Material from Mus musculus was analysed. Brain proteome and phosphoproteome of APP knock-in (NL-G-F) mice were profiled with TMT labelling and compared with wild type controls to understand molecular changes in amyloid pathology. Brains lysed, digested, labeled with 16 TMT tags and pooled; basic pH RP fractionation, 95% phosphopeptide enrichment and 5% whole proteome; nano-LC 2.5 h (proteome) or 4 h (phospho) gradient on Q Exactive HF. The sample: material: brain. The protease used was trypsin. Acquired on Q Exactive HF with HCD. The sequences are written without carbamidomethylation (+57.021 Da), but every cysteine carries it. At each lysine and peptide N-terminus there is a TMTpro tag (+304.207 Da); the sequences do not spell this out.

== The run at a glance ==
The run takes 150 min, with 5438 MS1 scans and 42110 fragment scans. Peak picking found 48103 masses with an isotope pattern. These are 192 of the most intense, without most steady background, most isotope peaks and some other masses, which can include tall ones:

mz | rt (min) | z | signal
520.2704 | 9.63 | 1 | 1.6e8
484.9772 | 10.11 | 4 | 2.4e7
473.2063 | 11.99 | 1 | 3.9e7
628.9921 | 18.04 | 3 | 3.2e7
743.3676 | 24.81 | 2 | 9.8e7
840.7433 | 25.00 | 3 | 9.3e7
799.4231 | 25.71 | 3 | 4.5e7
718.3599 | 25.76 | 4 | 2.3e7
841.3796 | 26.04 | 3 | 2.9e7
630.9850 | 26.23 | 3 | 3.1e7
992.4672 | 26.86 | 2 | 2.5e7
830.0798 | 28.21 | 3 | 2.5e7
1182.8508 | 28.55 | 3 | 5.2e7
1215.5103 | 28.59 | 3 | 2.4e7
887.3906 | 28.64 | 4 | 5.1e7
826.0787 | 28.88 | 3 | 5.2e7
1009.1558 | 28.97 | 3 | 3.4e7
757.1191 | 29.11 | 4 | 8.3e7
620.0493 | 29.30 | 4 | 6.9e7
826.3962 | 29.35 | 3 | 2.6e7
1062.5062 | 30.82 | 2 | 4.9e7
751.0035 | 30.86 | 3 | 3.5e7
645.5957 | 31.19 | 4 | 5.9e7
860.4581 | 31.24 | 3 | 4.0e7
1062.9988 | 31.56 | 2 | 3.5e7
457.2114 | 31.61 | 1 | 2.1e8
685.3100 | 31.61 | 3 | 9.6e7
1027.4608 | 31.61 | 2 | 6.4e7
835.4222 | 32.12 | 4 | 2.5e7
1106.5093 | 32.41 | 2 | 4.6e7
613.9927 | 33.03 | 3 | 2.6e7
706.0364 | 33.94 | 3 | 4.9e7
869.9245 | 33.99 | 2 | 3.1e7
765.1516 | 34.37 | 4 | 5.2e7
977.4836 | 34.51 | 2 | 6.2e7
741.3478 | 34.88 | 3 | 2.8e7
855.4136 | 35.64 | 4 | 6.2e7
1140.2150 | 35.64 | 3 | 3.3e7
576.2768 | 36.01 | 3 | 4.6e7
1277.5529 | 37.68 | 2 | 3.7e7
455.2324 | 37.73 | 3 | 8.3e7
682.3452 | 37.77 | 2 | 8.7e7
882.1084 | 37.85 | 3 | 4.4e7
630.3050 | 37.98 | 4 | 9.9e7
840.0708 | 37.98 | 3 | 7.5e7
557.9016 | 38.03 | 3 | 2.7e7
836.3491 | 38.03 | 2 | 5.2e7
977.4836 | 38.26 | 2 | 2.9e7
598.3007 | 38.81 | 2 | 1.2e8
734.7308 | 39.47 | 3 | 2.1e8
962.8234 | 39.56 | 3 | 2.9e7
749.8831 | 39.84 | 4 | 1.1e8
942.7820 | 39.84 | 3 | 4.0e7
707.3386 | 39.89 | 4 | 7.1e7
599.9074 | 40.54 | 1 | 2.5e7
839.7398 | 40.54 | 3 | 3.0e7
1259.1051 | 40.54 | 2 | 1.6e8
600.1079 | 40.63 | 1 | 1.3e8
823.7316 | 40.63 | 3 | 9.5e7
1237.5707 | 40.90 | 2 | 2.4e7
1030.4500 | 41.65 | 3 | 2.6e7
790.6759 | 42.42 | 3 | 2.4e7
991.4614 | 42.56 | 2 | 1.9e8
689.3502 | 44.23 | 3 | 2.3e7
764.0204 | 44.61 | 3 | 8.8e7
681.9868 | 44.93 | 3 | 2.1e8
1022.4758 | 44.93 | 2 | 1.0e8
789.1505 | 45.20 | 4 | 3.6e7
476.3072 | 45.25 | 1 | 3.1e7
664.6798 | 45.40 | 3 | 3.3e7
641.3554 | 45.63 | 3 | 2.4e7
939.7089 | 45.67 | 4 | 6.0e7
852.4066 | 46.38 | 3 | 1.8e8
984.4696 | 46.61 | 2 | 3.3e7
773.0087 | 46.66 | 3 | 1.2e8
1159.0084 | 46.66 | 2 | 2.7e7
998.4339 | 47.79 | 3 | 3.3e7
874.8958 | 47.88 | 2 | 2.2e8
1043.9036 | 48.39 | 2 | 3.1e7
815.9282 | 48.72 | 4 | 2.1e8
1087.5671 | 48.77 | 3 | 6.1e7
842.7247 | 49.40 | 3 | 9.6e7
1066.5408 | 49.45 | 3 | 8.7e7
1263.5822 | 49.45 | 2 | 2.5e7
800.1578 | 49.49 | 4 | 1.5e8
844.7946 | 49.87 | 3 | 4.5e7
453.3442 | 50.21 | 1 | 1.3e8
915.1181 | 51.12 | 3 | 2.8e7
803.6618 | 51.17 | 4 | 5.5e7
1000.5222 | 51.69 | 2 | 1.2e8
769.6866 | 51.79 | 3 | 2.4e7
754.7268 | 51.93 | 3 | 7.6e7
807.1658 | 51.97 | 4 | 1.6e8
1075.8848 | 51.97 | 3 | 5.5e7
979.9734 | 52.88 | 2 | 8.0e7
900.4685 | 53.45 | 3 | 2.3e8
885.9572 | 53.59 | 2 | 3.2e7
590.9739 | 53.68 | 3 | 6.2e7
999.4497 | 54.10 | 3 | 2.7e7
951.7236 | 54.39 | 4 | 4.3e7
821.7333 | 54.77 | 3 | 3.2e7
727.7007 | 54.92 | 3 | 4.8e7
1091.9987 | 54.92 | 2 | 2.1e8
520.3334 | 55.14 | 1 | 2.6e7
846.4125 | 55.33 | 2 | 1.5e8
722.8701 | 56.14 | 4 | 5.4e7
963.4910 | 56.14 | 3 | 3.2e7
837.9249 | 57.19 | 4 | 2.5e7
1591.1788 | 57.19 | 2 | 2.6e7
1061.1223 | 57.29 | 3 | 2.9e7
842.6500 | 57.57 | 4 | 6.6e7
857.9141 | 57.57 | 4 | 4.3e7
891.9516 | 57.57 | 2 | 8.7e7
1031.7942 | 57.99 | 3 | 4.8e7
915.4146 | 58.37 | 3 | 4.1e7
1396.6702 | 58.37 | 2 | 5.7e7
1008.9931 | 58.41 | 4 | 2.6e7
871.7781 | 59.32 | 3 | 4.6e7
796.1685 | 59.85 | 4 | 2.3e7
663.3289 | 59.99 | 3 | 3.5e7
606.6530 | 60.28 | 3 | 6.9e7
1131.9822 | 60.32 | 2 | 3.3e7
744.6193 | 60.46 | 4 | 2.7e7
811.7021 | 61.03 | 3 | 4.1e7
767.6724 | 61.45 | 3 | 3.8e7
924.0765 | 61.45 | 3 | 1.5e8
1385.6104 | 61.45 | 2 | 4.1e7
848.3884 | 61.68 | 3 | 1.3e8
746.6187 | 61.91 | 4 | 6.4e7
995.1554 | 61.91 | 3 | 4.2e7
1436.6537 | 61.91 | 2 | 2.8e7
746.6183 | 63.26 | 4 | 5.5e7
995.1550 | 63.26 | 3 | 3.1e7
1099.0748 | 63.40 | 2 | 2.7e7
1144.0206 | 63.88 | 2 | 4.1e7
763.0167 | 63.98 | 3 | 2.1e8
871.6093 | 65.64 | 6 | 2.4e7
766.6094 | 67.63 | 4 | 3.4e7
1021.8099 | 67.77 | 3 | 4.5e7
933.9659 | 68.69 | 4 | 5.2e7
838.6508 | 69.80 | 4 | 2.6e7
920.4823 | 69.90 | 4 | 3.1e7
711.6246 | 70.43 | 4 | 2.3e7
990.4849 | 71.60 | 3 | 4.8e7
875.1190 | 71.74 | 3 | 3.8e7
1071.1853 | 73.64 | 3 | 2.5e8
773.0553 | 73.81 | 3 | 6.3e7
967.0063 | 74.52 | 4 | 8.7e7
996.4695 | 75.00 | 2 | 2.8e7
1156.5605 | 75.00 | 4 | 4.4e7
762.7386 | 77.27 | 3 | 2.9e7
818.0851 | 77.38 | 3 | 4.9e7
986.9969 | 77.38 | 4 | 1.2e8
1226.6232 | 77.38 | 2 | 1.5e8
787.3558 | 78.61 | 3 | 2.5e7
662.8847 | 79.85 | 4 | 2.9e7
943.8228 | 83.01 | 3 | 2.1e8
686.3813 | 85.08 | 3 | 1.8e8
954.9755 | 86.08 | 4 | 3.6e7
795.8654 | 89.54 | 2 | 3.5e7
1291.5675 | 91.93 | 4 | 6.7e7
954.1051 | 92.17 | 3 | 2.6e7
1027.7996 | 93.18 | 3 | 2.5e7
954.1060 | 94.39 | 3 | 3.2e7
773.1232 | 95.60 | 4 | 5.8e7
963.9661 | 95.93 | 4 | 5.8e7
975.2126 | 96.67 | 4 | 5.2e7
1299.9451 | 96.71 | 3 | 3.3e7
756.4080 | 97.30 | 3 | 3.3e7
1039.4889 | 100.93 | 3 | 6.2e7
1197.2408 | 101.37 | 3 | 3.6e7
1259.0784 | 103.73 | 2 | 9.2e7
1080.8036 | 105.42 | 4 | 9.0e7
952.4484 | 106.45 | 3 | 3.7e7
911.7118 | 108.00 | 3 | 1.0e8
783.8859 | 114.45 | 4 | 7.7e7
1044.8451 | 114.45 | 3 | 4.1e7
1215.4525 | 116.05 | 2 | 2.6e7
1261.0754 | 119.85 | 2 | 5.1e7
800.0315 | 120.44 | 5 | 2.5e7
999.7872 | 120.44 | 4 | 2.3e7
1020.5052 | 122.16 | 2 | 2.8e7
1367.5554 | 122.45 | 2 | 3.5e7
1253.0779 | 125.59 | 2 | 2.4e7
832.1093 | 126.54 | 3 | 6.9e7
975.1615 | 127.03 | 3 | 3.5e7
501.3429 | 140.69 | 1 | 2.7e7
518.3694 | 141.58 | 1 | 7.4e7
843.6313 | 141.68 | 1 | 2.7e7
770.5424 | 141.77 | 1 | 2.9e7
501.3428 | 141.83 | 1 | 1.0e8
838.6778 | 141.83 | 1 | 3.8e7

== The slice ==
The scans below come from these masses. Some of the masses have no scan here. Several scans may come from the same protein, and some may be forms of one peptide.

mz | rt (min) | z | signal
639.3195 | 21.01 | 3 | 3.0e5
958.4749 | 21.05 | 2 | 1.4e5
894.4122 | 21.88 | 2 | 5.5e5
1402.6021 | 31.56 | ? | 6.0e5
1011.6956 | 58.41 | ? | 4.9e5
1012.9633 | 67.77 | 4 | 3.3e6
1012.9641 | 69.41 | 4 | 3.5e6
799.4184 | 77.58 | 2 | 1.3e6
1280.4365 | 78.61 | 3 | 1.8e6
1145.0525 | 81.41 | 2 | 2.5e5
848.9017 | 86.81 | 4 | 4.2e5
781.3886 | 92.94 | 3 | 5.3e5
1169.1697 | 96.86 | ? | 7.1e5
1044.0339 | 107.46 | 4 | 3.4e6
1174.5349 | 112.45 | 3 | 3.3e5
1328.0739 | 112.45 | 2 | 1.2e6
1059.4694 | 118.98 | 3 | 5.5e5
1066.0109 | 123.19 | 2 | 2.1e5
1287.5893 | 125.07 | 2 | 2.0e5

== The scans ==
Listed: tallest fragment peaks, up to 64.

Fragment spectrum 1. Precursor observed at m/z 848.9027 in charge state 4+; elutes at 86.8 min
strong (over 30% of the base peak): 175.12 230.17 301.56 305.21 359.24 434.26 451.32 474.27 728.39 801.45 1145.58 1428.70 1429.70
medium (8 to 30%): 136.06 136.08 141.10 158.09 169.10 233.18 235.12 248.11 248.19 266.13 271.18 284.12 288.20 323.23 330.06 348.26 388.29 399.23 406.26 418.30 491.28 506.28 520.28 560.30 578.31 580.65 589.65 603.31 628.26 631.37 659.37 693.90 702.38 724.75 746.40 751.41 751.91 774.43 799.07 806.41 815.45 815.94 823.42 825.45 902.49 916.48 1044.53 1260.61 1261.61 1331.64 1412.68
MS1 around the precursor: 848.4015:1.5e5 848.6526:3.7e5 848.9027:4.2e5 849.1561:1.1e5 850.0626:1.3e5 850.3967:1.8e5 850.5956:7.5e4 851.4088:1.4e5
Top hit: not identified

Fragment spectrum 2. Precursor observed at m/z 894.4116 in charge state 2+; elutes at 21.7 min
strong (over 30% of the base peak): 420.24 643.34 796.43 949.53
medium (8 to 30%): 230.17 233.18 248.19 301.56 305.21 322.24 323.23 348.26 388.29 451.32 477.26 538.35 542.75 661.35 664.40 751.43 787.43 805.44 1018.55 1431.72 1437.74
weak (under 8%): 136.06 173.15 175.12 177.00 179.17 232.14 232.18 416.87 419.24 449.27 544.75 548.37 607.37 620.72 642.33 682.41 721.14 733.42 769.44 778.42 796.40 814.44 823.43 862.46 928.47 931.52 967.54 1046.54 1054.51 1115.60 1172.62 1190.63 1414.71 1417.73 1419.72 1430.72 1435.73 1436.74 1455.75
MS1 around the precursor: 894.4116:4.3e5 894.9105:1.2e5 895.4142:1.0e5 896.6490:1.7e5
Top hit: DGPS(ph)PTSGS(ph)SK (fairly high, 90%)
Explained peaks: 305.21: whole tag | 420.24: b1 | 449.27: a2 | 451.32: y1 | 477.26: b2 | 538.35: y2 | 607.37: y3-H3PO4 | 643.34: b4-H3PO4 | 664.40: y4-H3PO4 | 751.43: y5-H3PO4 | 928.47: b7-H3PO4 | 949.53: y7-H3PO4

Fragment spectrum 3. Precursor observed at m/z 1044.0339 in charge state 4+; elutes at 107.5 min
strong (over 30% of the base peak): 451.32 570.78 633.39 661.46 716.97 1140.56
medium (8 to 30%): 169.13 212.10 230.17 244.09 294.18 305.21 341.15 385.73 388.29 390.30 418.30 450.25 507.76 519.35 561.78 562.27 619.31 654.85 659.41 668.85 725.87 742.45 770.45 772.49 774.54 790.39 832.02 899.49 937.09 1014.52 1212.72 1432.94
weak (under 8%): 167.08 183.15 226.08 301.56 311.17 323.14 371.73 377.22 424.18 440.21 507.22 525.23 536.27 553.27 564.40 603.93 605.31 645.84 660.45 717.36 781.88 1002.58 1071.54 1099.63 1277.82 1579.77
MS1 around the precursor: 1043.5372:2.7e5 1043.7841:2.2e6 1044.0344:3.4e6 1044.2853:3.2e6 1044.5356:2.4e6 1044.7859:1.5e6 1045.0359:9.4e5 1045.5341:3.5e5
Top hit: ITNHEDGS(ph)PVNEPNETT(ph)PLTEPEKLPLK picked at isotope +1 (medium, 80%); else ITNHEDGS(ph)PVNEPNET(ph)TPLTEPEKLPLK picked at isotope +1 (very low, 20%)
Same sequence; the site is what is uncertain.
Explained peaks (top candidate): 212.10: internal PN | 226.08: internal NE-H2O | 244.09: internal NE | 305.21: whole tag | 311.17: internal PVN | 323.14: internal NEP-H2O | 341.15: internal NEP | 377.22: b4-NH3++ | 385.73: b4++ | 390.30: a1 | 418.30: b1 | 440.21: internal PVNE | 450.25: b5++ | 451.32: y1 | 507.76: b6++ | 519.35: b2 | 536.27: b7++ | 564.40: y2 | 570.78: b8-H3PO4++ | 603.93: y5++ | 619.31: b9-H3PO4++ | 633.39: b3 | 659.41: internal PEK | 661.46: y3 | 668.85: b10-H3PO4++ | 716.97: y7++ | 725.87: b11-H3PO4++ | 742.45: a4 | 770.45: b4 | 772.49: y8-H2O++ | 774.54: y4 | 790.39: b12-H3PO4++ | 832.02: y9++ | 899.49: b5 | 937.09: y11++ | 1014.52: b6 | 1071.54: b7 | 1140.56: b8-H3PO4 | 1432.94: y7

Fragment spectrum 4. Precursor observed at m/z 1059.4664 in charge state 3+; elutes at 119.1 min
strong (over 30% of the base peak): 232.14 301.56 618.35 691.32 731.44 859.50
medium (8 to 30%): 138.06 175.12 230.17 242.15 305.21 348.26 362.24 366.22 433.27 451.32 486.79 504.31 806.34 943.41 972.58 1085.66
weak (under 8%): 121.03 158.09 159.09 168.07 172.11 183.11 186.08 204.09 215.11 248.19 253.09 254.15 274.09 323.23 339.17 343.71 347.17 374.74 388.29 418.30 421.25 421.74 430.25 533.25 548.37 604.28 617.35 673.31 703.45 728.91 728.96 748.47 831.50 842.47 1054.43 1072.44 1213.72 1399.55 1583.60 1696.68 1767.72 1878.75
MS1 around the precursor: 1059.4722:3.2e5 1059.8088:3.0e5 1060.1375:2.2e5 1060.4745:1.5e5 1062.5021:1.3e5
Top hit: GAANLQLIQALS(ph)DS(ph)EEEHDSAWDGR (high, 99%)
Explained peaks: 158.09: y1-NH3 | 159.09: imm(W) | 175.12: y1 | 215.11: y2-NH3 | 232.14: y2 | 242.15: internal LQ | 253.09: internal HD | 305.21: whole tag | 347.17: y3 | 362.24: b1 | 433.27: b2 | 504.31: b3 | 533.25: y4 | 604.28: y5 | 618.35: b4 | 673.31: y6-H2O | 691.32: y6 | 703.45: a5 | 731.44: b5 | 806.34: y7 | 831.50: a6 | 842.47: b6-NH3 | 859.50: b6 | 943.41: y8 | 972.58: b7 | 1054.43: y9-H2O | 1072.44: y9 | 1085.66: b8 | 1213.72: b9 | 1399.55: y12-H3PO4

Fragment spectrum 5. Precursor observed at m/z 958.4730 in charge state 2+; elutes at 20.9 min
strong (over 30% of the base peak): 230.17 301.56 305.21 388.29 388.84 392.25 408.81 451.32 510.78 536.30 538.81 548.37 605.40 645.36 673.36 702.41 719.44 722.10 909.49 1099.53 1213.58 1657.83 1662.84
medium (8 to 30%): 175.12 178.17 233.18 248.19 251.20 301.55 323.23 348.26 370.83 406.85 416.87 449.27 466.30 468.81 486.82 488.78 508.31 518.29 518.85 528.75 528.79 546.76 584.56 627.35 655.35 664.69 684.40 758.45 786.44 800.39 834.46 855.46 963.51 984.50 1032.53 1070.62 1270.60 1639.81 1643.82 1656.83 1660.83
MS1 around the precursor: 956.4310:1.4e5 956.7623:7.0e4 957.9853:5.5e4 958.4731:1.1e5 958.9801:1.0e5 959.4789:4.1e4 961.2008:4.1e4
Top hit: SGSHLS(ph)EDNGPK (high, 99%)
Explained peaks: 305.21: whole tag | 392.25: b1 | 449.27: b2 | 451.32: y1 | 508.31: a3 | 518.29: b3-H2O | 536.30: b3 | 548.37: y2 | 605.40: y3 | 645.36: a4 | 655.35: b4-H2O | 673.36: b4 | 702.41: y4-NH3 | 719.44: y4 | 758.45: a5 | 786.44: b5 | 834.46: y5 | 855.46: b6-H3PO4 | 909.49: prec-H3PO4++ | 963.51: y6 | 984.50: b7-H3PO4 | 1032.53: y7-H3PO4 | 1099.53: b8-H3PO4 | 1213.58: b9-H3PO4 | 1270.60: b10-H3PO4

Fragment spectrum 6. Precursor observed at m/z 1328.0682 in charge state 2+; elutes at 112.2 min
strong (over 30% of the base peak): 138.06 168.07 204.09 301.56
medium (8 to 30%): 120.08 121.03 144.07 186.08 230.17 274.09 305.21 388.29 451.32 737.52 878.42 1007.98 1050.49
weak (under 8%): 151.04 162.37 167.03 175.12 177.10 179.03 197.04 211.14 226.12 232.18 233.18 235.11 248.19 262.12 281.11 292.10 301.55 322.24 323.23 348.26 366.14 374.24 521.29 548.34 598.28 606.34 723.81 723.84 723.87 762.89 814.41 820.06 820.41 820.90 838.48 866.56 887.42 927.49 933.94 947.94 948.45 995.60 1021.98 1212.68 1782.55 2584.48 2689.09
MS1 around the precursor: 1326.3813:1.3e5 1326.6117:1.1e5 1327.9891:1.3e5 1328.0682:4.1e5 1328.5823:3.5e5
Top hit: KEESEES(ph)DDDM(ox)GFGLFD picked at isotope +1 (medium, 75%)
Explained peaks: 120.08: imm(F) | 281.11: y2 | 305.21: whole tag | 598.28: y5 | 737.52: b1 | 762.89: b8-H3PO4++ | 820.41: b9-H3PO4++ | 820.90: b9-H3PO4++ isotope | 866.56: b2 | 995.60: b3

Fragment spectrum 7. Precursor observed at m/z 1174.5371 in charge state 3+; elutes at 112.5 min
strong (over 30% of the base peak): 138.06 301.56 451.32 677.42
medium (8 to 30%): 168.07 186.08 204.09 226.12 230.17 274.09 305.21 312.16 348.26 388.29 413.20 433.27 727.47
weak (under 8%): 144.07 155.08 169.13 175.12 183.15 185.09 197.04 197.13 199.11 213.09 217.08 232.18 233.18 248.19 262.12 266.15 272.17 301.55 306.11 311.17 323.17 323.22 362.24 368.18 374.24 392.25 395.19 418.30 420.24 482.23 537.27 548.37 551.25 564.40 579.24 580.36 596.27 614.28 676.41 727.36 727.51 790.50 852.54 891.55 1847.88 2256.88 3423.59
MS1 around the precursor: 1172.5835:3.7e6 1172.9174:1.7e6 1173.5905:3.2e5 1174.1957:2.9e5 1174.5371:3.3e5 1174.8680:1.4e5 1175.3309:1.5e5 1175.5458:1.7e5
Top hit: QSSM(ox)DS(ph)EGNFNPQPVDTS(ph)NITIPEK picked at isotope +2 (very low, 15%); else QSS(ph)M(ox)DS(ph)EGNFNPQPVDTSNITIPEK picked at isotope +2 (very low, 10%); else QSSM(ox)DS(ph)EGNFNPQPVDT(ph)SNITIPEK picked at isotope +2 (very low, 10%); else QS(ph)SM(ox)DS(ph)EGNFNPQPVDTSNITIPEK picked at isotope +2 (very low, 10%)
Same sequence; the site is what is uncertain.
Explained peaks (top candidate): 305.21: whole tag | 312.16: internal PVD | 323.17: internal PQP | 413.20: internal PVDT | 433.27: b1 | 451.32: y1 | 537.27: internal PQPVD | 580.36: y2 | 677.42: y3 | 790.50: y4 | 891.55: y5

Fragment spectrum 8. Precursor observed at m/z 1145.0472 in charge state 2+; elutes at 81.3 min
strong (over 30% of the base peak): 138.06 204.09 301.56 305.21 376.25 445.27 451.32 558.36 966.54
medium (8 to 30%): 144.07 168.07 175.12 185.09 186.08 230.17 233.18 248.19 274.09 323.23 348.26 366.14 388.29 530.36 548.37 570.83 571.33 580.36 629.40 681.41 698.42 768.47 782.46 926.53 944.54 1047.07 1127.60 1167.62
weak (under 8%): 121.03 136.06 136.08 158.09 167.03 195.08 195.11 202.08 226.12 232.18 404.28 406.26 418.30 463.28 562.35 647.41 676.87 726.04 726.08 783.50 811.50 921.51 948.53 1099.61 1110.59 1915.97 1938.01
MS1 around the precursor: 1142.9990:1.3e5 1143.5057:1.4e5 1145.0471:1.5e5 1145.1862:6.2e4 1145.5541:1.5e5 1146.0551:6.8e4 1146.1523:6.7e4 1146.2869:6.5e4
Top hit: AS(ph)LAS(ph)LDSNPSTTEK (low, 45%); else AS(ph)LASLDS(ph)NPSTTEK (low, 45%); else ASLAS(ph)LDS(ph)NPSTTEK (very low, 10%)
Same sequence; the site is what is uncertain.
Explained peaks (top candidate): 305.21: whole tag | 348.26: a1 | 376.25: b1 | 445.27: b2-H3PO4 | 451.32: y1 | 558.36: b3-H3PO4 | 562.35: y2-H2O | 580.36: y2 | 629.40: b4-H3PO4 | 681.41: y3 | 782.46: y4 | 948.53: y6-H2O | 966.54: y6 | 1167.62: y8

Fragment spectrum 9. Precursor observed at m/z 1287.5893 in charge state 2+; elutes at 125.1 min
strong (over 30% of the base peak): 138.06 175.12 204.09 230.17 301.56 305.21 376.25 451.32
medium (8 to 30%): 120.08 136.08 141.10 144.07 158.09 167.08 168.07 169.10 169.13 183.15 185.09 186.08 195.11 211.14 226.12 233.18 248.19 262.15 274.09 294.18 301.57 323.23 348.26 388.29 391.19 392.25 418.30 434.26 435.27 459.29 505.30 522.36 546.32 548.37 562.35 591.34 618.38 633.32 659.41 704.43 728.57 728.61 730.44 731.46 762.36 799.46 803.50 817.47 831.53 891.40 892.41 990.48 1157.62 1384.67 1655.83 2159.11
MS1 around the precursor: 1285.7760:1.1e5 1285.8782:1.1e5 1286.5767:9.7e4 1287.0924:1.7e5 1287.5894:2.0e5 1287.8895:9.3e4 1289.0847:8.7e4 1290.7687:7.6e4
Top hit: AM(ox)S(ph)IAS(ph)ILTNTVEELEESR picked at isotope +1 (very low, 35%); else AM(ox)SIAS(ph)ILT(ph)NTVEELEESR picked at isotope +1 (very low, 20%); else AM(ox)S(ph)IASILT(ph)NTVEELEESR picked at isotope +1 (very low, 20%); else AM(ox)SIAS(ph)ILTNT(ph)VEELEESR picked at isotope +1 (very low, 5%)
Same sequence; the site is what is uncertain.
Explained peaks (top candidate): 158.09: y1-NH3 | 175.12: y1 | 262.15: y2 | 305.21: whole tag | 348.26: a1 | 376.25: b1 | 391.19: y3 | 459.29: b2-CH4SO | 633.32: y5 | 762.36: y6 | 891.40: y7 | 892.41: y7 isotope | 990.48: y8

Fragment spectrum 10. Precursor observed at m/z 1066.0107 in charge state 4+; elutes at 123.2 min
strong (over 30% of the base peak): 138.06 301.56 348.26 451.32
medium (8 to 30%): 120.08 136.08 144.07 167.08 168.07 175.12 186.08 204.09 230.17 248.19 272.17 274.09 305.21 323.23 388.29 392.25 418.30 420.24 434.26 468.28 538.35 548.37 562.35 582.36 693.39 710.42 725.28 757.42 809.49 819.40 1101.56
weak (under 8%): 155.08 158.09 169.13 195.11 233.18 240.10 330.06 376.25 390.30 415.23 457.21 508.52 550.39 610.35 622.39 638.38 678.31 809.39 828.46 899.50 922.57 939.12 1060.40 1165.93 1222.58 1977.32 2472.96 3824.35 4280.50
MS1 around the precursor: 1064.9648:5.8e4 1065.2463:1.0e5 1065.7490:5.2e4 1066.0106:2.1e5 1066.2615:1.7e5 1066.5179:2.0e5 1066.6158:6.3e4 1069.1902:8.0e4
Top hit: ASFFAASDENHRPLS(ph)AAS(ph)NSDQLEEQALVQMK picked at isotope +1 (very low, 30%); else ASFFAASDENHRPLSAAS(ph)NS(ph)DQLEEQALVQMK picked at isotope +1 (very low, 30%); else ASFFAASDENHRPLS(ph)AASNS(ph)DQLEEQALVQMK picked at isotope +1 (very low, 25%)
Same sequence; the site is what is uncertain.
Explained peaks (top candidate): 120.08: imm(F) | 305.21: whole tag | 348.26: a1 | 376.25: b1 | 451.32: y1 | 582.36: y2 | 610.35: b3 | 693.39: y3-NH3 | 710.42: y3 | 757.42: b4 | 809.49: y4 | 819.40: b12++ | 828.46: b5 | 899.50: b6 | 922.57: y5 | 1101.56: b8

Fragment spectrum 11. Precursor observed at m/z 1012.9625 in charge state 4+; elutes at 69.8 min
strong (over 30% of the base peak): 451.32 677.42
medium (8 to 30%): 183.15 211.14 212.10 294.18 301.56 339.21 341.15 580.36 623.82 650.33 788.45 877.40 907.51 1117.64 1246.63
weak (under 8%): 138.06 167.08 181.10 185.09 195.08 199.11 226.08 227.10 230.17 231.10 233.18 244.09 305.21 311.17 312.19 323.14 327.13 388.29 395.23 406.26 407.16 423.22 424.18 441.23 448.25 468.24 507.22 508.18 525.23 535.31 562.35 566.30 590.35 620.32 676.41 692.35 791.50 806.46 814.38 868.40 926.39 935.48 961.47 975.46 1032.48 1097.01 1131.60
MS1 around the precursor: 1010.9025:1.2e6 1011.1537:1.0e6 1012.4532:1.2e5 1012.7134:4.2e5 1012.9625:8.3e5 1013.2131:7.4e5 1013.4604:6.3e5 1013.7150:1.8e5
Top hit: TEDERITN(deam)HEDGSPVNEPNET(ph)T(ph)PLTEPEK picked at isotope +1 (very low, 25%); else TEDERIT(ph)NHEDGS(ph)PVNEPNETTPLTEPEK picked at isotope +2 (very low, 15%); else TEDERITNHEDGS(ph)PVNEPNETT(ph)PLTEPEK picked at isotope +2 (very low, 15%); else TEDERITNHEDGSPVN(deam)EPNET(ph)T(ph)PLTEPEK picked at isotope +1 (very low, 10%)
Explained peaks (top candidate): 167.08: internal SP-H2O | 183.15: internal PL-CO | 185.09: internal SP | 199.11: internal EP-CO | 211.14: internal PL | 212.10: internal PN | 226.08: internal NE-H2O | 227.10: internal EP | 231.10: internal TE | 244.09: internal NE | 294.18: internal PLT-H2O | 305.21: whole tag | 311.17: internal PVN | 312.19: internal PLT | 323.14: internal NEP-H2O | 339.21: y3++ | 341.15: internal NEP | 406.26: b1 | 441.23: internal PLTE | 451.32: y1 | 468.24: b5++ | 535.31: b2 | 562.35: y2-H2O | 566.30: b7-H2O++ | 580.36: y2 | 623.82: b8-H2O++ | 650.33: b3 | 677.42: y3 | 692.35: b9-H2O++ | 788.45: y4-H2O | 806.46: y4 | 814.38: b11-H2O++ | 907.51: y5 | 935.48: b5 | 1117.64: y7 | 1131.60: b7-H2O | 1246.63: b8-H2O

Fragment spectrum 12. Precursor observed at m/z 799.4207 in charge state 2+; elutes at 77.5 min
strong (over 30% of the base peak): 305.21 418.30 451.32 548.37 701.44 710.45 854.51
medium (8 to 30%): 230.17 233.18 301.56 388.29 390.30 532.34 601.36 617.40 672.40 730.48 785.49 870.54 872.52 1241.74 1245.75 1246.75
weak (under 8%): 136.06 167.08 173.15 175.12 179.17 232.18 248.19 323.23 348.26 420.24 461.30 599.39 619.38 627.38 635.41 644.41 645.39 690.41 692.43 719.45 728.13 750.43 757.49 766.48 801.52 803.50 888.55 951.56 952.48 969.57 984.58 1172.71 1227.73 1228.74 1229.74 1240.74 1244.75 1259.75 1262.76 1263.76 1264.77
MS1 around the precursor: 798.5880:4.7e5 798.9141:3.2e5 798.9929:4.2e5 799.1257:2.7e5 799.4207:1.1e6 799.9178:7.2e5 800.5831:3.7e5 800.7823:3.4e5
Top hit: LNS(ph)ALS(ph)PK (high, 99%)
Explained peaks: 305.21: whole tag | 390.30: a1 | 418.30: b1 | 451.32: y1 | 532.34: b2 | 548.37: y2 | 601.36: b3-H3PO4 | 617.40: y3-H3PO4 | 672.40: b4-H3PO4 | 730.48: y4-H3PO4 | 750.43: prec-H3PO4++ | 785.49: b5-H3PO4 | 801.52: y5-H3PO4 | 952.48: b6-H3PO4

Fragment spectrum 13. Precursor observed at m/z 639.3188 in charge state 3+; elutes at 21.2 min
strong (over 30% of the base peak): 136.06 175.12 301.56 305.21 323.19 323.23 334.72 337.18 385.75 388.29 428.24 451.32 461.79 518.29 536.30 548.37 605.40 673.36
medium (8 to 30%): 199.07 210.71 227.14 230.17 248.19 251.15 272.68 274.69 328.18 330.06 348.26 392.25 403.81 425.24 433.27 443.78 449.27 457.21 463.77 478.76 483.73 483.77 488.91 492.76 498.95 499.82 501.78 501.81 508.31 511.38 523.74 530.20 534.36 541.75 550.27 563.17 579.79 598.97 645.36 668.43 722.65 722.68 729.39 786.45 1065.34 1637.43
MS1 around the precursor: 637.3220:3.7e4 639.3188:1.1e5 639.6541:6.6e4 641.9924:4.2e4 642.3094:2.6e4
Same neutral mass as scan 5, in a different charge state and at about the same time. Recurring here: scan 5's b1, b2, b3, b4, b5, y1, y2 and y3.
Top hit: SGSHLS(ph)EDNGPK (high, 99%)
Explained peaks: 274.69: y2++ | 305.21: whole tag | 328.18: b4-H2O++ | 337.18: b4++ | 392.25: b1 | 428.24: b6-H3PO4++ | 449.27: b2 | 451.32: y1 | 492.76: b7-H3PO4++ | 508.31: a3 | 518.29: b3-H2O | 536.30: b3 | 548.37: y2 | 550.27: b8-H3PO4++ | 605.40: y3 | 645.36: a4 | 673.36: b4 | 786.45: b5

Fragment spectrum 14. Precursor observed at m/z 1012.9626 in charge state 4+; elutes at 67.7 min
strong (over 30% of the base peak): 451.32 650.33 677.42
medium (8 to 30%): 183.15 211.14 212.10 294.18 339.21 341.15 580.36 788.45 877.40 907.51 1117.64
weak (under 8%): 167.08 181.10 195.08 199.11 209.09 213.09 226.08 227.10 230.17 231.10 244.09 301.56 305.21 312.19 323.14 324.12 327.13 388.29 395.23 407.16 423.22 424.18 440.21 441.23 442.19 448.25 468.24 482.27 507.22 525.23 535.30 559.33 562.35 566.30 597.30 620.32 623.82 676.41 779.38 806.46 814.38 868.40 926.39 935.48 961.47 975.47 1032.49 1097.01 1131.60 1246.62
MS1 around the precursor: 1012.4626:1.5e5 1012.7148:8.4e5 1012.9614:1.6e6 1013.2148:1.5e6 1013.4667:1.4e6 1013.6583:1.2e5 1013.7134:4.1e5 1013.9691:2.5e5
Top hit: TEDERITN(deam)HEDGS(ph)PVNEPNET(ph)TPLTEPEK picked at isotope +1 (very low, 25%); else TEDERIT(ph)NHEDGS(ph)PVNEPNETTPLTEPEK picked at isotope +2 (very low, 20%); else TEDERITNHEDGS(ph)PVN(deam)EPNET(ph)TPLTEPEK picked at isotope +1 (very low, 10%); else TEDERITNHEDGS(ph)PVNEPN(deam)ET(ph)TPLTEPEK picked at isotope +1 (very low, 10%)
Explained peaks (top candidate): 181.10: internal TP-H2O | 183.15: internal PL-CO | 199.11: internal TP | 209.09: internal EP-H2O | 211.14: internal PL | 212.10: internal PN | 213.09: internal TE-H2O | 226.08: internal NE-H2O | 227.10: internal EP | 231.10: internal TE | 244.09: internal NE | 294.18: internal TPL-H2O | 305.21: whole tag | 312.19: internal TPL | 323.14: internal NEP-H2O | 339.21: y3++ | 341.15: internal NEP | 440.21: internal PVNE | 441.23: internal PLTE | 451.32: y1 | 468.24: b5++ | 535.30: b2 | 559.33: y7++ | 562.35: y2-H2O | 566.30: b7-H2O++ | 580.36: y2 | 623.82: b8-H2O++ | 650.33: b3 | 677.42: y3 | 779.38: b4 | 788.45: y4-H2O | 806.46: y4 | 814.38: b11-H2O++ | 907.51: y5 | 926.39: b13-H2O++ | 935.48: b5 | 1117.64: y7 | 1131.60: b7-H2O | 1246.62: b8-H2O

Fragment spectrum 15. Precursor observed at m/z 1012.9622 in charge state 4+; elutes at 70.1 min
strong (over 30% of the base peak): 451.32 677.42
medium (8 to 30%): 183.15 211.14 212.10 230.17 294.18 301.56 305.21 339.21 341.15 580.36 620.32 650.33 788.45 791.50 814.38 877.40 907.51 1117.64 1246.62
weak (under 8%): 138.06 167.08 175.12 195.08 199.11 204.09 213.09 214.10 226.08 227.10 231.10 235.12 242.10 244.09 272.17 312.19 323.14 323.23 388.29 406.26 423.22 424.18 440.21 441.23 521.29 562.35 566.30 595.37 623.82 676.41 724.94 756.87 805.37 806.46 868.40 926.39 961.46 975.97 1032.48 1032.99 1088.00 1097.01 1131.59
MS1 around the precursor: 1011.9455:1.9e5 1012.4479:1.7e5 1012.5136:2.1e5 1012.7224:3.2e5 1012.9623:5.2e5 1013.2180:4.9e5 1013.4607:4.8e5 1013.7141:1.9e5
Top hit: TEDERIT(ph)N(deam)HEDGSPVNEPNET(ph)TPLTEPEK picked at isotope +1 (fairly high, 90%)
Explained peaks: 183.15: internal PL-CO | 199.11: internal TP | 211.14: internal PL | 212.10: internal PN | 213.09: internal TE-H2O | 226.08: internal NE-H2O | 227.10: internal EP | 231.10: internal TE | 244.09: internal NE | 294.18: internal TPL-H2O | 305.21: whole tag | 312.19: internal TPL | 323.14: internal NEP-H2O | 339.21: y3++ | 341.15: internal NEP | 406.26: b1 | 440.21: internal PVNE | 441.23: internal PLTE | 451.32: y1 | 562.35: y2-H2O | 566.30: b7-H3PO4++ | 580.36: y2 | 623.82: b8-H3PO4++ | 650.33: b3 | 677.42: y3 | 756.87: b10-H3PO4++ | 788.45: y4-H2O | 806.46: y4 | 814.38: b11-H3PO4++ | 907.51: y5 | 926.39: b13-H2O++ | 1032.99: y15-NH3++ | 1117.64: y7 | 1131.59: b7-H3PO4 | 1246.62: b8-H3PO4

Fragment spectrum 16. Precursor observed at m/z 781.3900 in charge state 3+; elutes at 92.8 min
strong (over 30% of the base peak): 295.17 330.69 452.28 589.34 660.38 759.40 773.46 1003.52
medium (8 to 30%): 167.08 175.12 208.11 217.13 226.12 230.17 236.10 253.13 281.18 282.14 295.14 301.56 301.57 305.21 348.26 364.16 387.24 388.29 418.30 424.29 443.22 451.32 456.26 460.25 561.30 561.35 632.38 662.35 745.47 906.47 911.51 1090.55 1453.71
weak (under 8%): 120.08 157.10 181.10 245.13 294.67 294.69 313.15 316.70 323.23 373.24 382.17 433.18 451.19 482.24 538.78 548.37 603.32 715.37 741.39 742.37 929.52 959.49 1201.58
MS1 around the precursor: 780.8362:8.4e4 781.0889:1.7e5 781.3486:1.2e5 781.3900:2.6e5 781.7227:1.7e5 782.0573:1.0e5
Top hit: FHALSS(ph)PQSPFPTTPTSR (medium, 80%); else FHALS(ph)SPQSPFPTTPTSR (very low, 20%)
Same sequence; the site is what is uncertain.
Explained peaks (top candidate): 120.08: imm(F) | 175.12: y1 | 217.13: internal PF-CO | 226.12: internal PQ | 245.13: internal PF | 295.14: internal PQS-H2O | 295.17: b2++ | 305.21: whole tag | 313.15: internal PQS | 330.69: b3++ | 387.24: b4++ | 424.29: a1 | 443.22: y4-NH3 | 452.28: b1 | 460.25: y4 | 561.30: y5 | 561.35: a2 | 589.34: b2 | 632.38: a3 | 660.38: b3 | 662.35: y6 | 741.39: y7-H2O | 742.37: y7-NH3 | 745.47: a4 | 759.40: y7 | 773.46: b4 | 906.47: y8 | 929.52: b6-H3PO4 | 1003.52: y9 | 1090.55: y10 | 1201.58: y11-NH3

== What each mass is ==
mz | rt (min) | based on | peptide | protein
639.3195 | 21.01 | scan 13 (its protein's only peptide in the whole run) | SGSHLS(ph)EDNGPK | Dlgap4 (rests on one peptide)
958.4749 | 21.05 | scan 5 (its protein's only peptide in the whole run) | SGSHLS(ph)EDNGPK | Dlgap4 (rests on one peptide)
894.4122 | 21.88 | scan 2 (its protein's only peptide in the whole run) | DGPS(ph)PTSGS(ph)SK | Ryr2 (rests on one peptide)
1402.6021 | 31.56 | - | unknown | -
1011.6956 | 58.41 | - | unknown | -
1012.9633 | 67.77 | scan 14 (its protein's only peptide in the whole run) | TEDERITN(deam)HEDGS(ph)PVNEPNET(ph)TPLTEPEK picked at isotope +1 (only a guess) | Ncam2, if the peptide is right (rests on one peptide)
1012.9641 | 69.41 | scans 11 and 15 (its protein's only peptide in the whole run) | TEDERIT(ph)N(deam)HEDGSPVNEPNET(ph)TPLTEPEK picked at isotope +1 | Ncam2 (rests on one peptide)
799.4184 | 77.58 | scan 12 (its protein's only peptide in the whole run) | LNS(ph)ALS(ph)PK | Spen (rests on one peptide)
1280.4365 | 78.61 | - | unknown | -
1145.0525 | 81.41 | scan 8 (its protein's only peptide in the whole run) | AS(ph)LAS(ph)LDSNPSTTEK (site uncertain) | Dock10 (rests on one peptide)
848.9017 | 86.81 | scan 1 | unknown | -
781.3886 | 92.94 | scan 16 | FHALSS(ph)PQSPFPTTPTSR (site uncertain) | Sipa1l1
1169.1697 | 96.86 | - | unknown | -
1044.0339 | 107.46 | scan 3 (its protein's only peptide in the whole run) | ITNHEDGS(ph)PVNEPNETT(ph)PLTEPEKLPLK picked at isotope +1 (site uncertain) | Ncam2 (rests on one peptide)
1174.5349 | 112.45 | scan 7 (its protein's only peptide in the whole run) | QSSM(ox)DS(ph)EGNFNPQPVDTS(ph)NITIPEK picked at isotope +2 (only a guess) | Ryr2, if the peptide is right (rests on one peptide)
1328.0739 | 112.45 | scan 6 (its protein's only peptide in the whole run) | KEESEES(ph)DDDM(ox)GFGLFD picked at isotope +1 (uncertain) | Rplp2, if the peptide is right (rests on one peptide)
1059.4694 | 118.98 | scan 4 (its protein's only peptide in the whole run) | GAANLQLIQALS(ph)DS(ph)EEEHDSAWDGR | Dcaf11 (rests on one peptide)
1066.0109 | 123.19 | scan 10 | ASFFAASDENHRPLS(ph)AAS(ph)NSDQLEEQALVQMK picked at isotope +1 (site uncertain) | Sipa1l1
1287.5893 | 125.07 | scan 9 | AM(ox)S(ph)IAS(ph)ILTNTVEELEESR picked at isotope +1 (only a guess) | Scn1a, if the peptide is right

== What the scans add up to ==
- Scans 3 and 15: 2 peptides of Neural cell adhesion molecule 2 (Ncam2, O35136). These scans cover residues 774-806 of its 837 residues. Scans 11 and 14 may belong here too.
- Scans 10 and 16: 2 peptides of Signal-induced proliferation-associated 1-like protein 1 (Sipa1l1, Q8C0T5). These scans cover residues 1539-1556 and 1673-1704 of its 1782 residues.